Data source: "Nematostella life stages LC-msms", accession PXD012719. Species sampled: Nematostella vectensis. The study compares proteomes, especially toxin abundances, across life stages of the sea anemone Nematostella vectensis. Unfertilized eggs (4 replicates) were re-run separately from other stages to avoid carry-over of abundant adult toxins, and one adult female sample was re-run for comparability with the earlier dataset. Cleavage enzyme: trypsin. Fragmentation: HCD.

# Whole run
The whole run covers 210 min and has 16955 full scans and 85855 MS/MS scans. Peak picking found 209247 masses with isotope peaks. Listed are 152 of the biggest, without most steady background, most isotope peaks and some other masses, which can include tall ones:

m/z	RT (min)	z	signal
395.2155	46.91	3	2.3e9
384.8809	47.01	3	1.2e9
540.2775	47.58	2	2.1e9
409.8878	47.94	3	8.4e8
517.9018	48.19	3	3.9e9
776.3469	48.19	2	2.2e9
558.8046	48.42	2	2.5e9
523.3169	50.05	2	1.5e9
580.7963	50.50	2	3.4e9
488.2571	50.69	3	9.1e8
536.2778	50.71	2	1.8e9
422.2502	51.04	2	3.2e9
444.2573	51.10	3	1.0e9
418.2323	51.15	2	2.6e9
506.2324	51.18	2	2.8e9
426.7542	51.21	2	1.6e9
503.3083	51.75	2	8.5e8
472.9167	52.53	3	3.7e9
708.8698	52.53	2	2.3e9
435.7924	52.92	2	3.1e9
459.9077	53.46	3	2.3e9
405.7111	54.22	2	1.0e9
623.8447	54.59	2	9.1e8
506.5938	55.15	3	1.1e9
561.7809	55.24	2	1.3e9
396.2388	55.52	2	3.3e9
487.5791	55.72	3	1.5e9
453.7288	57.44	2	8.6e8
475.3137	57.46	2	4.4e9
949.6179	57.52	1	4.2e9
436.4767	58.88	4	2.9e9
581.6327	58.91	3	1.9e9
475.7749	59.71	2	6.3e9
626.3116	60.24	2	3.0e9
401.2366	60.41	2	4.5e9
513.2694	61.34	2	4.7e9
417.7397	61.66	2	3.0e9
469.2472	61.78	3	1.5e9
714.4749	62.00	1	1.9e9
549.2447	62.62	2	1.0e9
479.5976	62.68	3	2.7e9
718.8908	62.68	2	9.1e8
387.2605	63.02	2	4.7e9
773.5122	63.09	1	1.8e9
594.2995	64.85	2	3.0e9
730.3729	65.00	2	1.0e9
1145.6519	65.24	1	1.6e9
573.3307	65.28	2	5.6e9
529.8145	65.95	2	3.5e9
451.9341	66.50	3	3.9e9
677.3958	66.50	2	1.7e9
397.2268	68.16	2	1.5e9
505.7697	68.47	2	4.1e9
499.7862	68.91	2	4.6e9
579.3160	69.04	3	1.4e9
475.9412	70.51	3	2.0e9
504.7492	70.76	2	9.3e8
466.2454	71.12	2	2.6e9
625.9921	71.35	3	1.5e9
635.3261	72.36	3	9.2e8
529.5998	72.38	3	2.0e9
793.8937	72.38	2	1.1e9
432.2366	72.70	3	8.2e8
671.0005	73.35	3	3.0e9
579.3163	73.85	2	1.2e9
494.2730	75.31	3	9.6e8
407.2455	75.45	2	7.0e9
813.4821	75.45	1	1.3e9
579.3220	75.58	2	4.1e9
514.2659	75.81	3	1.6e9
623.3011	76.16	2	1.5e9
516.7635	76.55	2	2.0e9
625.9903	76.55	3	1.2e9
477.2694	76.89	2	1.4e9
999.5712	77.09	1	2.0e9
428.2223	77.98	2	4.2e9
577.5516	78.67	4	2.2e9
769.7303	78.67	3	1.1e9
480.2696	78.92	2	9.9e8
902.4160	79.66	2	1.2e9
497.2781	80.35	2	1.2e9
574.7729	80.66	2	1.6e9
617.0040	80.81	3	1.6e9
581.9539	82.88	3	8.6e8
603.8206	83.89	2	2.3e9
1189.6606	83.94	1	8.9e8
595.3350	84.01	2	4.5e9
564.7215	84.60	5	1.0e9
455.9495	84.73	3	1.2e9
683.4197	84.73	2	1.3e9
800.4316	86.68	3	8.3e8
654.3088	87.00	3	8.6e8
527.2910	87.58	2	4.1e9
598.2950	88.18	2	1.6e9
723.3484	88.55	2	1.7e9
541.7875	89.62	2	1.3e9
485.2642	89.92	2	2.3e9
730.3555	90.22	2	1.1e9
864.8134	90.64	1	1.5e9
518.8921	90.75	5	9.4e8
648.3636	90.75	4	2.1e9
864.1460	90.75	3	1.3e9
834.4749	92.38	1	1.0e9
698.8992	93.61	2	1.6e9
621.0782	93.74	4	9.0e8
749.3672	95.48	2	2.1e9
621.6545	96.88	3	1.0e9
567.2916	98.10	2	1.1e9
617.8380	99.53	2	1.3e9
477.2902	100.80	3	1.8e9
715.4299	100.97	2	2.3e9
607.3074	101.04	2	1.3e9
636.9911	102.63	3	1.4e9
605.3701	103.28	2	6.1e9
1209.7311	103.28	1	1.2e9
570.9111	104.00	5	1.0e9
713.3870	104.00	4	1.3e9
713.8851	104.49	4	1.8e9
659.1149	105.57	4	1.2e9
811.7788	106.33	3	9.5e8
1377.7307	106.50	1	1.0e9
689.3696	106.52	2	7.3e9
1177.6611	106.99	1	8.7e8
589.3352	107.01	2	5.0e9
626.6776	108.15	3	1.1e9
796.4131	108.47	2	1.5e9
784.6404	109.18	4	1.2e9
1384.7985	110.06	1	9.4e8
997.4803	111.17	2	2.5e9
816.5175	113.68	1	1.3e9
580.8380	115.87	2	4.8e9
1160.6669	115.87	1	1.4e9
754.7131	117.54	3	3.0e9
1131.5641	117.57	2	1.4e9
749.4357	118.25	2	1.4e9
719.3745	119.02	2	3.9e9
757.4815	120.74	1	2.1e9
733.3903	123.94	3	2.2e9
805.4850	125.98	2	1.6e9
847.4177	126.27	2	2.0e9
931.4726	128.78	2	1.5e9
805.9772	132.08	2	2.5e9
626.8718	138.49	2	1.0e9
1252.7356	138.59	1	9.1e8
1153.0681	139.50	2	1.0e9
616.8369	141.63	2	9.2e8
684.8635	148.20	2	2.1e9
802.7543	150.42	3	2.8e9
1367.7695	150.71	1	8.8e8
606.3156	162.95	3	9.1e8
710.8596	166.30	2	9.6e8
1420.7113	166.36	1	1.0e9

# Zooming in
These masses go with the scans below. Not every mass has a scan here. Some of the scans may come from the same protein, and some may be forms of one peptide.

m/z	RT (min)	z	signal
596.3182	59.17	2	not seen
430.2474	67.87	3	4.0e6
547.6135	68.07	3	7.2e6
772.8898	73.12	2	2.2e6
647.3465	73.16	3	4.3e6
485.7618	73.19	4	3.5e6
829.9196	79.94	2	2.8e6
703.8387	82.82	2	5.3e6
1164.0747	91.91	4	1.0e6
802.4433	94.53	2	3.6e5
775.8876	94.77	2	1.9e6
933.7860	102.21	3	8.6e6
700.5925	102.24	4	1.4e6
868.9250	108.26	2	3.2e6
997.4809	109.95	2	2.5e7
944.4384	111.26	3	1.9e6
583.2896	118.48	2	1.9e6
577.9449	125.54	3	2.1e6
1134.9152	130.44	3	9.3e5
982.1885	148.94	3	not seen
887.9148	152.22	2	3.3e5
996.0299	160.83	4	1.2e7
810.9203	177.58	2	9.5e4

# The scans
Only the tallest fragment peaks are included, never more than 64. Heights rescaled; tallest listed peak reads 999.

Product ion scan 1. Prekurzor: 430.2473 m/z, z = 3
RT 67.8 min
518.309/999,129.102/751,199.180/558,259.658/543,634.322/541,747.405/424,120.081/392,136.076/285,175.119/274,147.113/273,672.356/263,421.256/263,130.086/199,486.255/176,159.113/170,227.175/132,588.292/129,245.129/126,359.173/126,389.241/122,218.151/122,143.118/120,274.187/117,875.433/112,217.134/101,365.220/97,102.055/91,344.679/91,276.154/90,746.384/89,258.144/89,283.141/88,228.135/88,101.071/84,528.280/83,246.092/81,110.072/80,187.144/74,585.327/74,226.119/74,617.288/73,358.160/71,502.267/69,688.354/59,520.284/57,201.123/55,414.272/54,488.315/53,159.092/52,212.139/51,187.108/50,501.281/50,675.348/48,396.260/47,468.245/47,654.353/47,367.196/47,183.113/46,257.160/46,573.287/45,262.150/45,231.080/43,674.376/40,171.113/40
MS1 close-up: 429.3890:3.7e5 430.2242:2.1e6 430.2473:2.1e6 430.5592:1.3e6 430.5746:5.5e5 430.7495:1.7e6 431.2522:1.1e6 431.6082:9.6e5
Possible peptides:
* SVKVEEVPFVR	0.99
Source protein: Gelsolin-like domain-containing protein (NEMVEDRAFT_v1g177729, A7RGU9)
Fragment matches:
m/z 175.12: y1
m/z 274.19: y2
m/z 421.26: y3
m/z 518.31: y4
m/z 259.66: y4²⁺
m/z 187.11: b2
m/z 414.27: b4
m/z 672.36: b6
m/z 257.16: y2-NH3
m/z 501.28: y4-NH3
m/z 396.26: b4-H2O
m/z 159.11: a2
m/z 358.16: int VEE
m/z 486.26: int KVEE
m/z 102.06: immonium E
m/z 120.08: immonium F

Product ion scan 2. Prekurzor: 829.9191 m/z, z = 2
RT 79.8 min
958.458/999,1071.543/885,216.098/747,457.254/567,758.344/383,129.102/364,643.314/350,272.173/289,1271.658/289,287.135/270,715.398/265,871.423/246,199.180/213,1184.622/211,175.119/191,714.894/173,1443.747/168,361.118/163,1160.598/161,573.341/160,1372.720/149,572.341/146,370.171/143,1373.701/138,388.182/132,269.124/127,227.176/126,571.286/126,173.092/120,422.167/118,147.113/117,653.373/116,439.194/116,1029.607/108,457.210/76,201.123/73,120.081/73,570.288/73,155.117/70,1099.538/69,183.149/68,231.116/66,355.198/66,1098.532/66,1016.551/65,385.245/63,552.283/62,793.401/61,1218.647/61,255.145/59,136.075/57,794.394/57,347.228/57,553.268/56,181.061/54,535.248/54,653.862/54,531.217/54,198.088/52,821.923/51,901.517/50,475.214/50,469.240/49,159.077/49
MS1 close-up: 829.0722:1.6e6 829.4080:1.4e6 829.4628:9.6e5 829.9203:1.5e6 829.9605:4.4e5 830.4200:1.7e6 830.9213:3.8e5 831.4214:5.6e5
Possible peptides:
* SQATSIISLDADGQPR	0.99
Source protein: Uncharacterized protein (NEMVEDRAFT_v1g218450, A7SW82)
Fragment matches:
m/z 175.12: y1
m/z 272.17: y2
m/z 457.25: y4
m/z 643.31: y6
m/z 758.34: y7
m/z 871.42: y8
m/z 958.46: y9
m/z 1071.54: y10
m/z 1184.62: y11
m/z 1271.66: y12
m/z 1372.72: y13
m/z 1443.75: y14
m/z 216.10: b2
m/z 287.14: b3
m/z 388.18: b4
m/z 475.21: b5
m/z 255.15: y2-NH3
m/z 198.09: b2-H2O
m/z 269.12: b3-H2O
m/z 370.17: b4-H2O
m/z 457.21: b5-H2O
m/z 570.29: b6-H2O
m/z 173.09: int AT
m/z 199.18: int II-CO
m/z 201.12: int SI
m/z 227.18: int II

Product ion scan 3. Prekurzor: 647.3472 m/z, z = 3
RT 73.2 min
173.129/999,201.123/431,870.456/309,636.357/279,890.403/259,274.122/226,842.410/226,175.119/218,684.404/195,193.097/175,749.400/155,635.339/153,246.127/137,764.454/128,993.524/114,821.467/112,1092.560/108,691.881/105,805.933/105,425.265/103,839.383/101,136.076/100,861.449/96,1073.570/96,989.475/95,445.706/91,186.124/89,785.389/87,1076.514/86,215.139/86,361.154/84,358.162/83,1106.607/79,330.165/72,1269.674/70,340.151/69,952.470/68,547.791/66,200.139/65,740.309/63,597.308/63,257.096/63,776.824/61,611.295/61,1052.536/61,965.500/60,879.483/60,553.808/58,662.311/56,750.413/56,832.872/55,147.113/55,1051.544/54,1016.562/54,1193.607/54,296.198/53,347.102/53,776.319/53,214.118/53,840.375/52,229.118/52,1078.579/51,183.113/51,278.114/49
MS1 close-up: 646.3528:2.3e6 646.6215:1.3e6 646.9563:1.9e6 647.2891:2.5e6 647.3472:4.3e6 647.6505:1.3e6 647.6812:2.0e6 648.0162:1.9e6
Possible peptides:
* TVELDIYLNDKPVQHR	0.99
Source protein: Gelsolin-like domain-containing protein (NEMVEDRAFT_v1g177729, A7RGU9)
Fragment matches:
m/z 175.12: y1
m/z 636.36: y5
m/z 764.45: y6
m/z 879.48: y7
m/z 993.52: y8
m/z 1106.61: y9
m/z 553.81: y9²⁺
m/z 1269.67: y10
m/z 635.34: y10²⁺
m/z 691.88: y11²⁺
m/z 749.40: y12²⁺
m/z 805.93: y13²⁺
m/z 870.46: y14²⁺
m/z 201.12: b2
m/z 330.17: b3
m/z 861.45: y14-H2O²⁺
m/z 183.11: b2-H2O
m/z 173.13: a2
m/z 229.12: int VE
m/z 340.15: int ELD-H2O
m/z 358.16: int ELD
m/z 136.08: immonium Y
Likely also present: HQQQSMVLVPMDSEGVR [z=3] - y6 662.31, b7 839.38, y8 890.40, b8 952.47, y9 989.48

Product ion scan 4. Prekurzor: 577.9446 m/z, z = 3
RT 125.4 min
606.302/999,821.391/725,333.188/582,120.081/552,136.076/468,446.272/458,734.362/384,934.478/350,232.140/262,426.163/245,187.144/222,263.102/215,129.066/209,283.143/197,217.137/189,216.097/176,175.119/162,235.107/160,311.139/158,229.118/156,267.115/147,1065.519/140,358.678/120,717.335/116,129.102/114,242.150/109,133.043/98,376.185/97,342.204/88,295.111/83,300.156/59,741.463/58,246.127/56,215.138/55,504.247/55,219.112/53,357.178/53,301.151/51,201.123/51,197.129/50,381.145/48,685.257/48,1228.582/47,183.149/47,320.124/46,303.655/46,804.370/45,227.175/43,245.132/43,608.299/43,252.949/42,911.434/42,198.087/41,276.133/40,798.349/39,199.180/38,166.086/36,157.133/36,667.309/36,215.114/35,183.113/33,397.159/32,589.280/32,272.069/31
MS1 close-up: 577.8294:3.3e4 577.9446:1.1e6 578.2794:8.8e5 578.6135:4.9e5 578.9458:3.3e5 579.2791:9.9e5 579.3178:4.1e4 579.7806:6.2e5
Possible peptides:
* GALDFYMLSQC(+57.02)ITGR	0.99
Source protein: Phospholipase A2-like central domain-containing protein (NEMVEDRAFT_v1g111416, A7SAU9)
Fragment matches:
m/z 175.12: y1
m/z 232.14: y2
m/z 333.19: y3
m/z 446.27: y4
m/z 606.30: y5
m/z 303.66: y5²⁺
m/z 734.36: y6
m/z 821.39: y7
m/z 934.48: y8
m/z 1065.52: y9
m/z 1228.58: y10
m/z 129.07: b2
m/z 242.15: b3
m/z 357.18: b4
m/z 504.25: b5
m/z 667.31: b6
m/z 798.35: b7
m/z 911.43: b8
m/z 215.11: y2-NH3
m/z 589.28: y5-NH3
m/z 717.34: y6-NH3
m/z 358.68: y6-H2O²⁺
m/z 804.37: y7-NH3
m/z 183.11: int LS-H2O
m/z 187.14: int IT-CO
m/z 197.13: int IT-H2O
m/z 198.09: int SQ-H2O
m/z 201.12: int LS
m/z 215.14: int IT
m/z 216.10: int SQ
m/z 217.14: int ML-CO
m/z 229.12: int LD
m/z 235.11: int DF-CO
m/z 245.13: int ML
m/z 263.10: int DF
m/z 267.12: int YM-CO
m/z 283.14: int FY-CO
m/z 295.11: int YM
m/z 300.16: int ALD
m/z 311.14: int FY
m/z 376.19: int LDF
m/z 426.16: int DFY
m/z 120.08: immonium F
m/z 133.04: immonium C(cam)
m/z 136.08: immonium Y

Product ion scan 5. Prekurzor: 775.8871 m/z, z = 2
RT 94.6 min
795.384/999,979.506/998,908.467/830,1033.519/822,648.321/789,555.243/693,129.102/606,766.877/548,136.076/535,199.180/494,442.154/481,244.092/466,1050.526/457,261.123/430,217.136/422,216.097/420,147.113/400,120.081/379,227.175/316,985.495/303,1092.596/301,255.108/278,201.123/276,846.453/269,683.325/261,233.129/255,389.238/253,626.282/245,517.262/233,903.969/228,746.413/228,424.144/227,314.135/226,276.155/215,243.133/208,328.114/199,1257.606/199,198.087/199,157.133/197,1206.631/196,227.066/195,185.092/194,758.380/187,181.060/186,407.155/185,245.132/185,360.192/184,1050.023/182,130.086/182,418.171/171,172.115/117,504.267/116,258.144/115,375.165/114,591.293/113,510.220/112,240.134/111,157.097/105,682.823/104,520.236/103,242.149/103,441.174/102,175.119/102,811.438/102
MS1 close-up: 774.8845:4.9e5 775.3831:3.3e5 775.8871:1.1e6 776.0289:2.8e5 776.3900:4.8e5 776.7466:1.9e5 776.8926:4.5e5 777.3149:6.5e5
Possible peptides:
* QDTNLALFGSDIEK	0.99
Source protein: Gelsolin-like domain-containing protein (NEMVEDRAFT_v1g177729, A7RGU9)
Fragment matches:
m/z 147.11: y1
m/z 276.16: y2
m/z 389.24: y3
m/z 504.27: y4
m/z 591.29: y5
m/z 648.32: y6
m/z 795.38: y7
m/z 908.47: y8
m/z 979.51: y9
m/z 1092.60: y10
m/z 1206.63: y11
m/z 244.09: b2
m/z 129.10: y1-H2O
m/z 130.09: y1-NH3
m/z 258.14: y2-H2O
m/z 227.07: b2-NH3
m/z 328.11: b3-NH3
m/z 441.17: b4-H2O
m/z 442.15: b4-NH3
m/z 555.24: b5-NH3
m/z 626.28: b6-NH3
m/z 1257.61: b12-H2O
m/z 216.10: a2
m/z 766.88: p-H2O²⁺
m/z 243.13: int IE
m/z 407.16: int FGSD
m/z 120.08: immonium F

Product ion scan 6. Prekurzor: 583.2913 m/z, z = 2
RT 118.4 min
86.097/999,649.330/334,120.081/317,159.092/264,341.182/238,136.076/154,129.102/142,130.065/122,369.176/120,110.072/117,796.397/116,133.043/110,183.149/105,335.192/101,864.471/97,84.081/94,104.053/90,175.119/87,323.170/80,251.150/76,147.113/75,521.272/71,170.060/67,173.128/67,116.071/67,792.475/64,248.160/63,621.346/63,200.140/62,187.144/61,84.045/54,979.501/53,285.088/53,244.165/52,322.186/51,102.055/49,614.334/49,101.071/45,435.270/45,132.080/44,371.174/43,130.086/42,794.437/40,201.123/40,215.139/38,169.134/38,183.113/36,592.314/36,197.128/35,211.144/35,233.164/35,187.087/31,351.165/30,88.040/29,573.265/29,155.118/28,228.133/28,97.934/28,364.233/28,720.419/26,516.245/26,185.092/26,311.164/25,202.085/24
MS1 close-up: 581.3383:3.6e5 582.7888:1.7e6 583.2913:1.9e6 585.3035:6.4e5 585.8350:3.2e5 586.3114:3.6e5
Possible peptides:
* WDGSVWIFR	0.98
Source protein: Uncharacterized protein (NEMVEDRAFT_v1g218450, A7SW82)
Fragment matches:
m/z 175.12: y1
m/z 322.19: y2
m/z 435.27: y3
m/z 621.35: y4
m/z 720.42: y5
m/z 864.47: y7
m/z 979.50: y8
m/z 86.10: immonium L/I
m/z 88.04: immonium D
m/z 120.08: immonium F
m/z 159.09: immonium W

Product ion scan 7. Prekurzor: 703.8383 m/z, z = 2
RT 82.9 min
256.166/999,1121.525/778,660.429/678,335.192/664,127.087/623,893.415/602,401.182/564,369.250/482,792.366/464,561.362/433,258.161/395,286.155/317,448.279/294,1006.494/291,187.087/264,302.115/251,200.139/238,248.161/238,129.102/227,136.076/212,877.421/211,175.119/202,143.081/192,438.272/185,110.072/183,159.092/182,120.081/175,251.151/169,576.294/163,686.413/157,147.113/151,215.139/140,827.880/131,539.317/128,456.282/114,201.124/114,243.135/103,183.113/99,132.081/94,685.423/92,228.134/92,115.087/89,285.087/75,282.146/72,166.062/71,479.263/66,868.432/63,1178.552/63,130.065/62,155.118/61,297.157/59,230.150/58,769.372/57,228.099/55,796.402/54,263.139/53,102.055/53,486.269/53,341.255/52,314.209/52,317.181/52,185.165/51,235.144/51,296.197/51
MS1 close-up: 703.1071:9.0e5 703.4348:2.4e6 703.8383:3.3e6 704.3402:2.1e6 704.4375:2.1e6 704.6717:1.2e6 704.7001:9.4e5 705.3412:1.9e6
Possible peptides:
* VWDLTSEQC(+57.02)IR	0.99
Source protein: Uncharacterized protein (NEMVEDRAFT_v1g218450, A7SW82)
Fragment matches:
m/z 175.12: y1
m/z 576.29: y4
m/z 792.37: y6
m/z 893.42: y7
m/z 1006.49: y8
m/z 1121.53: y9
m/z 286.16: b2
m/z 401.18: b3
m/z 258.16: a2
m/z 102.06: immonium E
m/z 159.09: immonium W

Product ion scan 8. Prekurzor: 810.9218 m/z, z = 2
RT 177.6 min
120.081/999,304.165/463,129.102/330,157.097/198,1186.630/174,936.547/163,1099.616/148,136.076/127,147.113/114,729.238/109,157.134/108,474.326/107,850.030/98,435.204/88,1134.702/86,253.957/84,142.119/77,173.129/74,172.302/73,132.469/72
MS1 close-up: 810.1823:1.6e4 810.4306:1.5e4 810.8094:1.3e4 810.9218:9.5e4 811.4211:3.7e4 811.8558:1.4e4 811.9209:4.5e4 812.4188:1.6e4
Possible peptides:
* (+43.01)-LFMSYFDSLTILK	0.85
Source protein: Gelsolin-like domain-containing protein (NEMVEDRAFT_v1g177729, A7RGU9)
Fragment matches:
m/z 147.11: y1
m/z 474.33: y4
m/z 936.55: y8
m/z 1099.62: y9
m/z 1186.63: y10
m/z 157.10: b1
m/z 304.17: b2
m/z 435.20: b3
m/z 129.10: a1
m/z 120.08: immonium F
m/z 136.08: immonium Y

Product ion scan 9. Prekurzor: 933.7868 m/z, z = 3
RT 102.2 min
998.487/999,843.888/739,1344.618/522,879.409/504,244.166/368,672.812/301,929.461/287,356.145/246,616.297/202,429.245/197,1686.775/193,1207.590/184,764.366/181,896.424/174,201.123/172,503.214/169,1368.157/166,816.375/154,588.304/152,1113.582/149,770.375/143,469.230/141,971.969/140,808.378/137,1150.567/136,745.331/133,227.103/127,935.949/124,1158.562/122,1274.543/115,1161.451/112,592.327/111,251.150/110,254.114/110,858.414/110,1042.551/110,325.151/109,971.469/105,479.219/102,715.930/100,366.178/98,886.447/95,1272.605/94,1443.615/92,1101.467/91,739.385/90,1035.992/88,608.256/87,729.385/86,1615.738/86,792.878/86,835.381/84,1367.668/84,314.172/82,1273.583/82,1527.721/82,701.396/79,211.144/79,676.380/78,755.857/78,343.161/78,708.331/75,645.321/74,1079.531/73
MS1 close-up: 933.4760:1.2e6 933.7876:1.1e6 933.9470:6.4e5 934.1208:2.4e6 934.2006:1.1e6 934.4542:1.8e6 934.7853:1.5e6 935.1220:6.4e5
Possible peptides:
* LPEEFLEALAPSSAPSSGHAYTDGQPK	0.99
Source protein: Gelsolin-like domain-containing protein (NEMVEDRAFT_v1g177729, A7RGU9)
Fragment matches:
m/z 244.17: y2
m/z 429.25: y4
m/z 645.32: y6
m/z 808.38: y7
m/z 1344.62: y13
m/z 672.81: y13²⁺
m/z 708.33: y14²⁺
m/z 1686.78: y17
m/z 843.89: y17²⁺
m/z 935.95: y19²⁺
m/z 971.47: y20²⁺
m/z 1035.99: y21²⁺
m/z 211.14: b2
m/z 469.23: b4
m/z 616.30: b5
m/z 729.39: b6
m/z 929.46: b8
m/z 1042.55: b9
m/z 1113.58: b10
m/z 835.38: y17-NH3²⁺
m/z 588.30: a5
m/z 227.10: int PE
m/z 314.17: int LEA
m/z 343.16: int APSS
m/z 356.15: int PEE
m/z 503.21: int PEEF
m/z 971.97: y20²⁺ M+1

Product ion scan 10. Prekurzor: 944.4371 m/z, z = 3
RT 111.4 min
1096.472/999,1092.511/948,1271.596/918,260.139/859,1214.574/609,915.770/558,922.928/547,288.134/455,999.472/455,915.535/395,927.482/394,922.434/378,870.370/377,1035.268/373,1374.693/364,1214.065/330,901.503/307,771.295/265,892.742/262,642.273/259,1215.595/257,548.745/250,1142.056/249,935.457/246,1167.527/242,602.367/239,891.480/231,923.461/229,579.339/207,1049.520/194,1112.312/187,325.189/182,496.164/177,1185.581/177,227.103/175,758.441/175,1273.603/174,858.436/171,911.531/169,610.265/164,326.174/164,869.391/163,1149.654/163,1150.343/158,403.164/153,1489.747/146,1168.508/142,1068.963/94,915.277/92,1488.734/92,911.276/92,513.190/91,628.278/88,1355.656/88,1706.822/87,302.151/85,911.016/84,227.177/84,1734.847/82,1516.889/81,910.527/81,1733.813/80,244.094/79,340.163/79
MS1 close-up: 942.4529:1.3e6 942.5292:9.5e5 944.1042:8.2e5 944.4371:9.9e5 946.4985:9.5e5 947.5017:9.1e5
Possible peptides:
* TWDGSVWIFREPSTAPEVEYSC(+57.02)GR isolated at M+2	0.90
Source protein: Uncharacterized protein (NEMVEDRAFT_v1g218450, A7SW82)
Fragment matches:
m/z 642.27: y5
m/z 771.30: y6
m/z 870.37: y7
m/z 1096.47: y9
m/z 548.75: y9²⁺
m/z 1167.53: y10
m/z 869.39: y15²⁺
m/z 999.47: y17²⁺
m/z 1142.06: y19²⁺
m/z 1185.58: y20²⁺
m/z 1214.07: y21²⁺
m/z 1271.60: y22²⁺
m/z 288.13: b2
m/z 403.16: b3
m/z 1092.51: b9
m/z 1733.81: b15
m/z 628.28: b6-H2O
m/z 260.14: a2
m/z 227.10: int EP
m/z 326.17: int PEV
m/z 1214.57: y21²⁺ M+1

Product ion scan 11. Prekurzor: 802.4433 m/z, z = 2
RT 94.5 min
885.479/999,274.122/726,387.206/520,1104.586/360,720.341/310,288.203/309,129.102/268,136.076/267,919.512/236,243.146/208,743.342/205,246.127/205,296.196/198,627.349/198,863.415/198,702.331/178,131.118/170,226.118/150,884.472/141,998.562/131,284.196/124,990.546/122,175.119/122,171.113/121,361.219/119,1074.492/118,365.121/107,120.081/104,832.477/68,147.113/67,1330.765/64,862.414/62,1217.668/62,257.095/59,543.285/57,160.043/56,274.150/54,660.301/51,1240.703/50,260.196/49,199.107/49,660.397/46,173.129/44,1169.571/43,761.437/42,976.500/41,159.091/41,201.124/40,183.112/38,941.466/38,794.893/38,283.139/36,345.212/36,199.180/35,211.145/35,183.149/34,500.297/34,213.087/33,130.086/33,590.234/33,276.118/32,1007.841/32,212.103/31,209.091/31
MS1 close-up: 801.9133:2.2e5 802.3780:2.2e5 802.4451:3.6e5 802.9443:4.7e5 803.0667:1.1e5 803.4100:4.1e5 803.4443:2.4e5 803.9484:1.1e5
Possible peptides:
* IC(+57.02)LINASATGTEILK	0.99
Source protein: NEDD8-activating enzyme E1 regulatory subunit (NEMVEDRAFT_v1g182319, A7RV71)
Fragment matches:
m/z 147.11: y1
m/z 260.20: y2
m/z 660.40: y6
m/z 761.44: y7
m/z 832.48: y8
m/z 919.51: y9
m/z 990.55: y10
m/z 1104.59: y11
m/z 1217.67: y12
m/z 1330.77: y13
m/z 274.12: b2
m/z 387.21: b3
m/z 500.30: b4
m/z 129.10: y1-H2O
m/z 130.09: y1-NH3
m/z 246.13: a2

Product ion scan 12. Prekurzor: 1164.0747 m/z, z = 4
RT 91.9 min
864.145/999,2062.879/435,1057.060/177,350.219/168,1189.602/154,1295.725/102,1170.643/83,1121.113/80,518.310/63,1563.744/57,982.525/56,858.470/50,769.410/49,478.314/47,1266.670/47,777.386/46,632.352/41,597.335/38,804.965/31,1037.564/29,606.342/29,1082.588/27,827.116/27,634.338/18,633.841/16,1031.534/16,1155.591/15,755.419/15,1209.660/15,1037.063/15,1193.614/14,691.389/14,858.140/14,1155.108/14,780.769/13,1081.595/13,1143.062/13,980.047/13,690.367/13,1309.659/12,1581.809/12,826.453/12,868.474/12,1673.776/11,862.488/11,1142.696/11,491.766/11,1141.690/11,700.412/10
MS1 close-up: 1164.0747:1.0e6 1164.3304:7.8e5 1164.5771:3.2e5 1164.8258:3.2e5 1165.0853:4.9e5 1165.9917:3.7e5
Possible peptides: unassigned

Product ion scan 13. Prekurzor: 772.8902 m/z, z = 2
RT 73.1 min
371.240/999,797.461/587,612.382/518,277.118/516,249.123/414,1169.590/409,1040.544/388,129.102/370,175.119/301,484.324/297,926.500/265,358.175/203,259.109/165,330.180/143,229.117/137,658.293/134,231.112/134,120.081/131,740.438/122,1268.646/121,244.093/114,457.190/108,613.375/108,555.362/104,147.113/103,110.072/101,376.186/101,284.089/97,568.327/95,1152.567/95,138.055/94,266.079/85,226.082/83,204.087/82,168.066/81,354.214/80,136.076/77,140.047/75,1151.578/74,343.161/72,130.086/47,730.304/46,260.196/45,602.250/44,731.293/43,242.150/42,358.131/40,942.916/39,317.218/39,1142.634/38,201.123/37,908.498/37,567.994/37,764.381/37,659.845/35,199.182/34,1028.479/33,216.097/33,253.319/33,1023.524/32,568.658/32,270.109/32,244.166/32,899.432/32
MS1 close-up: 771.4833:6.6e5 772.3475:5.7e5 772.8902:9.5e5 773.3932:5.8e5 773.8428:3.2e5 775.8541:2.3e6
Possible peptides:
* EFVENEGQGALPVR	0.99
Source protein: NEDD8-activating enzyme E1 regulatory subunit (NEMVEDRAFT_v1g182319, A7RV71)
Fragment matches:
m/z 175.12: y1
m/z 371.24: y3
m/z 484.32: y4
m/z 555.36: y5
m/z 612.38: y6
m/z 740.44: y7
m/z 797.46: y8
m/z 926.50: y9
m/z 1040.54: y10
m/z 1169.59: y11
m/z 1268.65: y12
m/z 277.12: b2
m/z 376.19: b3
m/z 354.21: y3-NH3
m/z 908.50: y9-H2O
m/z 1023.52: y10-NH3
m/z 1151.58: y11-H2O
m/z 1152.57: y11-NH3
m/z 259.11: b2-H2O
m/z 358.18: b3-H2O
m/z 602.25: b5-NH3
m/z 730.30: b6-H2O
m/z 731.29: b6-NH3
m/z 249.12: a2
m/z 764.38: p-NH3²⁺
m/z 201.12: int VE-CO
m/z 216.10: int EN-CO
m/z 226.08: int EN-H2O
m/z 229.12: int VE
m/z 242.15: int GAL
m/z 244.09: int EN
m/z 343.16: int VEN
m/z 120.08: immonium F

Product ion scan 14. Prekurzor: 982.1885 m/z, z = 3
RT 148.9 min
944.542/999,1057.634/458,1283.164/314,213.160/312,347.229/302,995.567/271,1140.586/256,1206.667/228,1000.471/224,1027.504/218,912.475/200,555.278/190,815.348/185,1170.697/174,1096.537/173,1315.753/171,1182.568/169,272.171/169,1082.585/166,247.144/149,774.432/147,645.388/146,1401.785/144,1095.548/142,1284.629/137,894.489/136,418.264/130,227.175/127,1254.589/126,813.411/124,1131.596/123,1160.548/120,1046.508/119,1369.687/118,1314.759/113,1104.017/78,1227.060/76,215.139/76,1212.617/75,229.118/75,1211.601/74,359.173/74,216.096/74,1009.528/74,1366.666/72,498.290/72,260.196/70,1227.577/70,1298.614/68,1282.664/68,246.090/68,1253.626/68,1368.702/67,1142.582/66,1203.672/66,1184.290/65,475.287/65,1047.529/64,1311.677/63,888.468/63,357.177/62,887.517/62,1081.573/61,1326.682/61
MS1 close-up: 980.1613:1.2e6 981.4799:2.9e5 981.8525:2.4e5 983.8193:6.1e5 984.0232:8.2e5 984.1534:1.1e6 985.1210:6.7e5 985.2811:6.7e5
Possible peptides:
* IVVGSDNGAVDIWSQSGSLLGLENLASLK isolated at M+2	0.98
Source protein: Uncharacterized protein (NEMVEDRAFT_v1g218450, A7SW82)
Fragment matches:
m/z 260.20: y2
m/z 347.23: y3
m/z 418.26: y4
m/z 645.39: y6
m/z 774.43: y7
m/z 887.52: y8
m/z 944.54: y9
m/z 1057.63: y10
m/z 1170.70: y11
m/z 1314.76: y13
m/z 1401.79: y14
m/z 213.16: b2
m/z 813.41: b9
m/z 912.48: b10
m/z 1027.50: b11
m/z 1140.59: b12
m/z 1326.68: b13
m/z 216.10: int SQ
m/z 227.18: int LL
m/z 229.12: int DI
m/z 357.18: int LEN
m/z 1315.75: y13 M+1

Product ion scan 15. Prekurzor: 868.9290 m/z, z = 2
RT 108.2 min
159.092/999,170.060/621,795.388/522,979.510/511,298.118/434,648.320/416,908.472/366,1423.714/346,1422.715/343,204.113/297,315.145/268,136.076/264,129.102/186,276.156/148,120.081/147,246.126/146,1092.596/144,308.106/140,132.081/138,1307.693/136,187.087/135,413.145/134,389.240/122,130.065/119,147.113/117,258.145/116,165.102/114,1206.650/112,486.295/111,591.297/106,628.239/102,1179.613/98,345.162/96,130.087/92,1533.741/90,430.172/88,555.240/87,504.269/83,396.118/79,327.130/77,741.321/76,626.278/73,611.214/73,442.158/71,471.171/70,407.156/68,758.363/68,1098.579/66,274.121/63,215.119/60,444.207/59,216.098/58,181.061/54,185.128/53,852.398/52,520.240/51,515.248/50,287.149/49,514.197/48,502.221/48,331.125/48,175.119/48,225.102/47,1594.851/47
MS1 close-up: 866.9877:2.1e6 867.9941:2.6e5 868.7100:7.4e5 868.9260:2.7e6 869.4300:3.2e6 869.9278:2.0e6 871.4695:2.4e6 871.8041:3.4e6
Against scan 5, this peptide measures about 186.08 Da heavier. The peaks in common include that scan's y3, y4, y5, y6, y7, y8, y9 and y10. Moved by the same mass: that scan's b2 to 430.17 (b3 here).
Possible peptides:
* WQDTNLALFGSDIEK	0.99
Source protein: Gelsolin-like domain-containing protein (NEMVEDRAFT_v1g177729, A7RGU9)
Fragment matches:
m/z 147.11: y1
m/z 276.16: y2
m/z 389.24: y3
m/z 504.27: y4
m/z 591.30: y5
m/z 648.32: y6
m/z 795.39: y7
m/z 908.47: y8
m/z 979.51: y9
m/z 1092.60: y10
m/z 1307.69: y12
m/z 1422.72: y13
m/z 315.15: b2
m/z 430.17: b3
m/z 129.10: y1-H2O
m/z 130.09: y1-NH3
m/z 258.15: y2-H2O
m/z 1533.74: y14-NH3
m/z 298.12: b2-NH3
m/z 413.15: b3-NH3
m/z 514.20: b4-NH3
m/z 628.24: b5-NH3
m/z 741.32: b6-NH3
m/z 287.15: a2
m/z 185.13: int LA
m/z 216.10: int TN
m/z 331.13: int DTN
m/z 407.16: int FGSD
m/z 444.21: int DTNL
m/z 120.08: immonium F
m/z 159.09: immonium W
m/z 1423.71: y13 M+1

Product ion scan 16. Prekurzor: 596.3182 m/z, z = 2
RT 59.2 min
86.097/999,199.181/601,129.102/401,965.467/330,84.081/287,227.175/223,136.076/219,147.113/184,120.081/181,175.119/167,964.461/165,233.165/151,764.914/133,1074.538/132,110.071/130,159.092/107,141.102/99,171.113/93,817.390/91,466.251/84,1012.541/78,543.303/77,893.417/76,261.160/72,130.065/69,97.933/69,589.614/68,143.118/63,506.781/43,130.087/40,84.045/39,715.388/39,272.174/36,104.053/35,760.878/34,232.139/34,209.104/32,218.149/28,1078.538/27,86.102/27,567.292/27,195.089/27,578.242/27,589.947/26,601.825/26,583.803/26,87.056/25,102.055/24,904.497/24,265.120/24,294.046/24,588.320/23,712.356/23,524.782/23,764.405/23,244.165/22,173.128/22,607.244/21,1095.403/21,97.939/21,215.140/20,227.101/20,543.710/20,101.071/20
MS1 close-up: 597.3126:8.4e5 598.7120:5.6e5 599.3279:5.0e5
Possible peptides:
* IIFSYTPHGR isolated at M+1	0.98
Source protein: Uncharacterized protein (NEMVEDRAFT_v1g218450, A7SW82)
Fragment matches:
m/z 175.12: y1
m/z 232.14: y2
m/z 466.25: y4
m/z 567.29: y5
m/z 817.39: y7
m/z 964.46: y8
m/z 227.18: b2
m/z 712.36: y6-H2O
m/z 199.18: a2
m/z 195.09: int HG
m/z 233.17: int IF-CO
m/z 261.16: int IF
m/z 265.12: int YT
m/z 86.10: immonium L/I
m/z 110.07: immonium H
m/z 120.08: immonium F
m/z 136.08: immonium Y
m/z 965.47: y8 M+1

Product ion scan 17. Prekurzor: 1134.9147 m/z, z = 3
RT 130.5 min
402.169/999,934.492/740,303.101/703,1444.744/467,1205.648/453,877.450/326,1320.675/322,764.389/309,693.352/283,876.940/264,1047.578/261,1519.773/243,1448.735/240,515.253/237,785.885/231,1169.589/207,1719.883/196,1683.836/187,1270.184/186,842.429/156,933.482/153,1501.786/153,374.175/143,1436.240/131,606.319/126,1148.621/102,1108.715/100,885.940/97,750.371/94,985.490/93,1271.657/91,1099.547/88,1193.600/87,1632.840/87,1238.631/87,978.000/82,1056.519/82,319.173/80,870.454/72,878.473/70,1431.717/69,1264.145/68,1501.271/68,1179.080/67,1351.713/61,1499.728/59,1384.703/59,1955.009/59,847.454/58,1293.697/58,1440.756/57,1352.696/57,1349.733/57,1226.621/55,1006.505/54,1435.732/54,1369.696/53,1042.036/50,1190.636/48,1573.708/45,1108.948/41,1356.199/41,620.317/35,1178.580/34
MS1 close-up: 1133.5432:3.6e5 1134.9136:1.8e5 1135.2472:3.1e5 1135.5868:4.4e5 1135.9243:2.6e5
Possible peptides:
* (+42.01)-MEVLPSAVHQHIDAISLAQDGTLGLASSSLSGR	0.99
Source protein: Uncharacterized protein (NEMVEDRAFT_v1g218450, A7SW82)
Fragment matches:
m/z 319.17: y3
m/z 606.32: y6
m/z 693.35: y7
m/z 764.39: y8
m/z 934.49: y10
m/z 1047.58: y11
m/z 1148.62: y12
m/z 1205.65: y13
m/z 1320.68: y14
m/z 1448.74: y15
m/z 1519.77: y16
m/z 1632.84: y17
m/z 1719.88: y18
m/z 1352.70: y27²⁺
m/z 1444.74: y29²⁺
m/z 1501.27: y30²⁺
m/z 303.10: b2
m/z 402.17: b3
m/z 515.25: b4
m/z 1006.51: b9
m/z 1384.70: b12
m/z 1499.73: b13
m/z 750.37: b13²⁺
m/z 785.89: b14²⁺
m/z 1683.84: b15
m/z 842.43: b15²⁺
m/z 885.94: b16²⁺
m/z 1955.01: b18
m/z 978.00: b18²⁺
m/z 1042.04: b19²⁺
m/z 1099.55: b20²⁺
m/z 1178.58: b22²⁺
m/z 1431.72: y15-NH3
m/z 1435.73: y29-H2O²⁺
m/z 1436.24: y29-NH3²⁺
m/z 876.94: b16-H2O²⁺
m/z 933.48: b17-H2O²⁺
m/z 1169.59: b22-H2O²⁺
m/z 1226.62: b23-NH3²⁺
m/z 374.18: a3
m/z 620.32: int PSAVHQ
m/z 1179.08: b22²⁺ M+1
m/z 1501.79: y30²⁺ M+1

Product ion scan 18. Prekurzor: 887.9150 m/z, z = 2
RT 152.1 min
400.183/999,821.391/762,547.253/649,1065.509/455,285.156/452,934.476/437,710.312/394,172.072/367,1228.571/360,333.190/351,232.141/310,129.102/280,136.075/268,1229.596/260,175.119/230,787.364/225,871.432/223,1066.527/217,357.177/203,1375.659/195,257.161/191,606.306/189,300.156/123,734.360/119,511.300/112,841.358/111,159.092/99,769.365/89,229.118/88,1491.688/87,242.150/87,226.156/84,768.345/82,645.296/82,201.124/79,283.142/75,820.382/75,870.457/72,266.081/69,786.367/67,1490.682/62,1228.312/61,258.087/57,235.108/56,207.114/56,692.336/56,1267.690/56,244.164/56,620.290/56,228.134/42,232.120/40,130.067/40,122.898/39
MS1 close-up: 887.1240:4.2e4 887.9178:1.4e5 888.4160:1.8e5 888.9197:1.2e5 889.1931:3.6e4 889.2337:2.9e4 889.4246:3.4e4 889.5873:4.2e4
Relative to scan 4, this peptide measures about 43.00 Da heavier. Recurring here: that scan's y2, y3, y5, y6, y7, y8, y9 and y10. Shifted by that mass: that scan's b2 to 172.07, b3 to 285.16, b4 to 400.18, b5 to 547.25, b6 to 710.31.
Possible peptides:
* (+43.01)-GALDFYMLSQC(+57.02)ITGR	0.90
Source protein: Phospholipase A2-like central domain-containing protein (NEMVEDRAFT_v1g111416, A7SAU9)
Fragment matches:
m/z 175.12: y1
m/z 232.14: y2
m/z 333.19: y3
m/z 606.31: y5
m/z 734.36: y6
m/z 821.39: y7
m/z 934.48: y8
m/z 1065.51: y9
m/z 1228.57: y10
m/z 1375.66: y11
m/z 1490.68: y12
m/z 172.07: b2
m/z 285.16: b3
m/z 400.18: b4
m/z 547.25: b5
m/z 710.31: b6
m/z 841.36: b7
m/z 257.16: a3
m/z 201.12: int LS
m/z 229.12: int LD
m/z 300.16: int ALD
m/z 136.08: immonium Y
m/z 1491.69: y12 M+1

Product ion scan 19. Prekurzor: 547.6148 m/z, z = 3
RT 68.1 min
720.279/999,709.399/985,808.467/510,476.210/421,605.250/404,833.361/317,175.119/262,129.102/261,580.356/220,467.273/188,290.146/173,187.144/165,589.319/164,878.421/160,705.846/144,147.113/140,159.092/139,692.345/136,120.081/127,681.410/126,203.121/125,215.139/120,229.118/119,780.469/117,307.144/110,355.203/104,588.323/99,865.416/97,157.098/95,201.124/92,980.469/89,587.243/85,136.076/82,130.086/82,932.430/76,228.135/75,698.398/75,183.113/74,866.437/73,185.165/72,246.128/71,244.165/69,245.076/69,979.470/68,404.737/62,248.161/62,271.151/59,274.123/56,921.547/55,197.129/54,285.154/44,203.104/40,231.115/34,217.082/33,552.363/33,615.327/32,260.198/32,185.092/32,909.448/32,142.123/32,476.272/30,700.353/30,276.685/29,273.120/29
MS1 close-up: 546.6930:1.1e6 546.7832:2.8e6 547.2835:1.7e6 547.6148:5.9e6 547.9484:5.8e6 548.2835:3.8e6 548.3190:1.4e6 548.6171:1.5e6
Possible peptides:
* GGRPVIEVIDEGEDR	0.99
Source protein: Gelsolin-like domain-containing protein (NEMVEDRAFT_v1g177729, A7RGU9)
Fragment matches:
m/z 175.12: y1
m/z 290.15: y2
m/z 476.21: y4
m/z 605.25: y5
m/z 720.28: y6
m/z 833.36: y7
m/z 932.43: y8
m/z 271.15: b3
m/z 467.27: b5
m/z 580.36: b6
m/z 709.40: b7
m/z 355.20: b7²⁺
m/z 808.47: b8
m/z 404.74: b8²⁺
m/z 921.55: b9
m/z 273.12: y2-NH3
m/z 587.24: y5-H2O
m/z 552.36: a6
m/z 780.47: a8
m/z 197.13: int PV
m/z 201.12: int EV-CO
m/z 217.08: int DE-CO
m/z 229.12: int EV
m/z 245.08: int DE
Likely also present: ITWSEVETK [z=2] - y1 147.11, b2 215.14, y2 248.16, y4 476.27, y6 692.35, y7 878.42, y8 979.47

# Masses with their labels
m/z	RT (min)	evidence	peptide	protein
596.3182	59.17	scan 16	IIFSYTPHGR isolated at M+1	Uncharacterized protein (A7SW82)
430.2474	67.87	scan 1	SVKVEEVPFVR	Gelsolin-like domain-containing protein (A7RGU9)
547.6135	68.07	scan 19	GGRPVIEVIDEGEDR	Gelsolin-like domain-containing protein (A7RGU9)
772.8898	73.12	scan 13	EFVENEGQGALPVR	NEDD8-activating enzyme E1 regulatory subunit (A7RV71)
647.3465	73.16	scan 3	TVELDIYLNDKPVQHR	Gelsolin-like domain-containing protein (A7RGU9)
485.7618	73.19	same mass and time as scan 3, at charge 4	TVELDIYLNDKPVQHR	Gelsolin-like domain-containing protein (A7RGU9)
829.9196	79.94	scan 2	SQATSIISLDADGQPR	Uncharacterized protein (A7SW82)
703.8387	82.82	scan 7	VWDLTSEQC(+57.02)IR	Uncharacterized protein (A7SW82)
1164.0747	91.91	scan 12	unknown	-
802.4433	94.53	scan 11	IC(+57.02)LINASATGTEILK	NEDD8-activating enzyme E1 regulatory subunit (A7RV71)
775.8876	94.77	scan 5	QDTNLALFGSDIEK	Gelsolin-like domain-containing protein (A7RGU9)
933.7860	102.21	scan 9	LPEEFLEALAPSSAPSSGHAYTDGQPK	Gelsolin-like domain-containing protein (A7RGU9)
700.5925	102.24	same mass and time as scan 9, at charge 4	LPEEFLEALAPSSAPSSGHAYTDGQPK	Gelsolin-like domain-containing protein (A7RGU9)
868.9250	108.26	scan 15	WQDTNLALFGSDIEK	Gelsolin-like domain-containing protein (A7RGU9)
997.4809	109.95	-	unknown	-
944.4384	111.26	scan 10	TWDGSVWIFREPSTAPEVEYSC(+57.02)GR isolated at M+2	Uncharacterized protein (A7SW82)
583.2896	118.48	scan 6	WDGSVWIFR	Uncharacterized protein (A7SW82)
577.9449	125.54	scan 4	GALDFYMLSQC(+57.02)ITGR	Phospholipase A2-like central domain-containing protein (A7SAU9)
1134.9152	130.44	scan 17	(+42.01)-MEVLPSAVHQHIDAISLAQDGTLGLASSSLSGR	Uncharacterized protein (A7SW82)
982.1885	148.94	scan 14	IVVGSDNGAVDIWSQSGSLLGLENLASLK isolated at M+2	Uncharacterized protein (A7SW82)
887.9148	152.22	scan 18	(+43.01)-GALDFYMLSQC(+57.02)ITGR	Phospholipase A2-like central domain-containing protein (A7SAU9)
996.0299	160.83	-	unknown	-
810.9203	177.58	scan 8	(+43.01)-LFMSYFDSLTILK	Gelsolin-like domain-containing protein (A7RGU9)

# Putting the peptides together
- Scans 1, 3, 5, 8, 9, 15 and 19: 7 peptides of Gelsolin-like domain-containing protein (NEMVEDRAFT_v1g177729, A7RGU9). These scans cover residues 12-26, 113-128, 137-149, 178-188, 233-247 and 357-383 of its 395 residues.
- Scans 2, 6, 7, 10, 14, 16 and 17: 7 peptides of Uncharacterized protein (NEMVEDRAFT_v1g218450, A7SW82). These scans cover residues 1-57, 75-103, 132-142, 230-239 and 310-325 of its 366 residues.
- Scans 11 and 13: 2 peptides of NEDD8-activating enzyme E1 regulatory subunit (NEMVEDRAFT_v1g182319, A7RV71). These scans cover residues 32-46 and 312-325 of its 534 residues.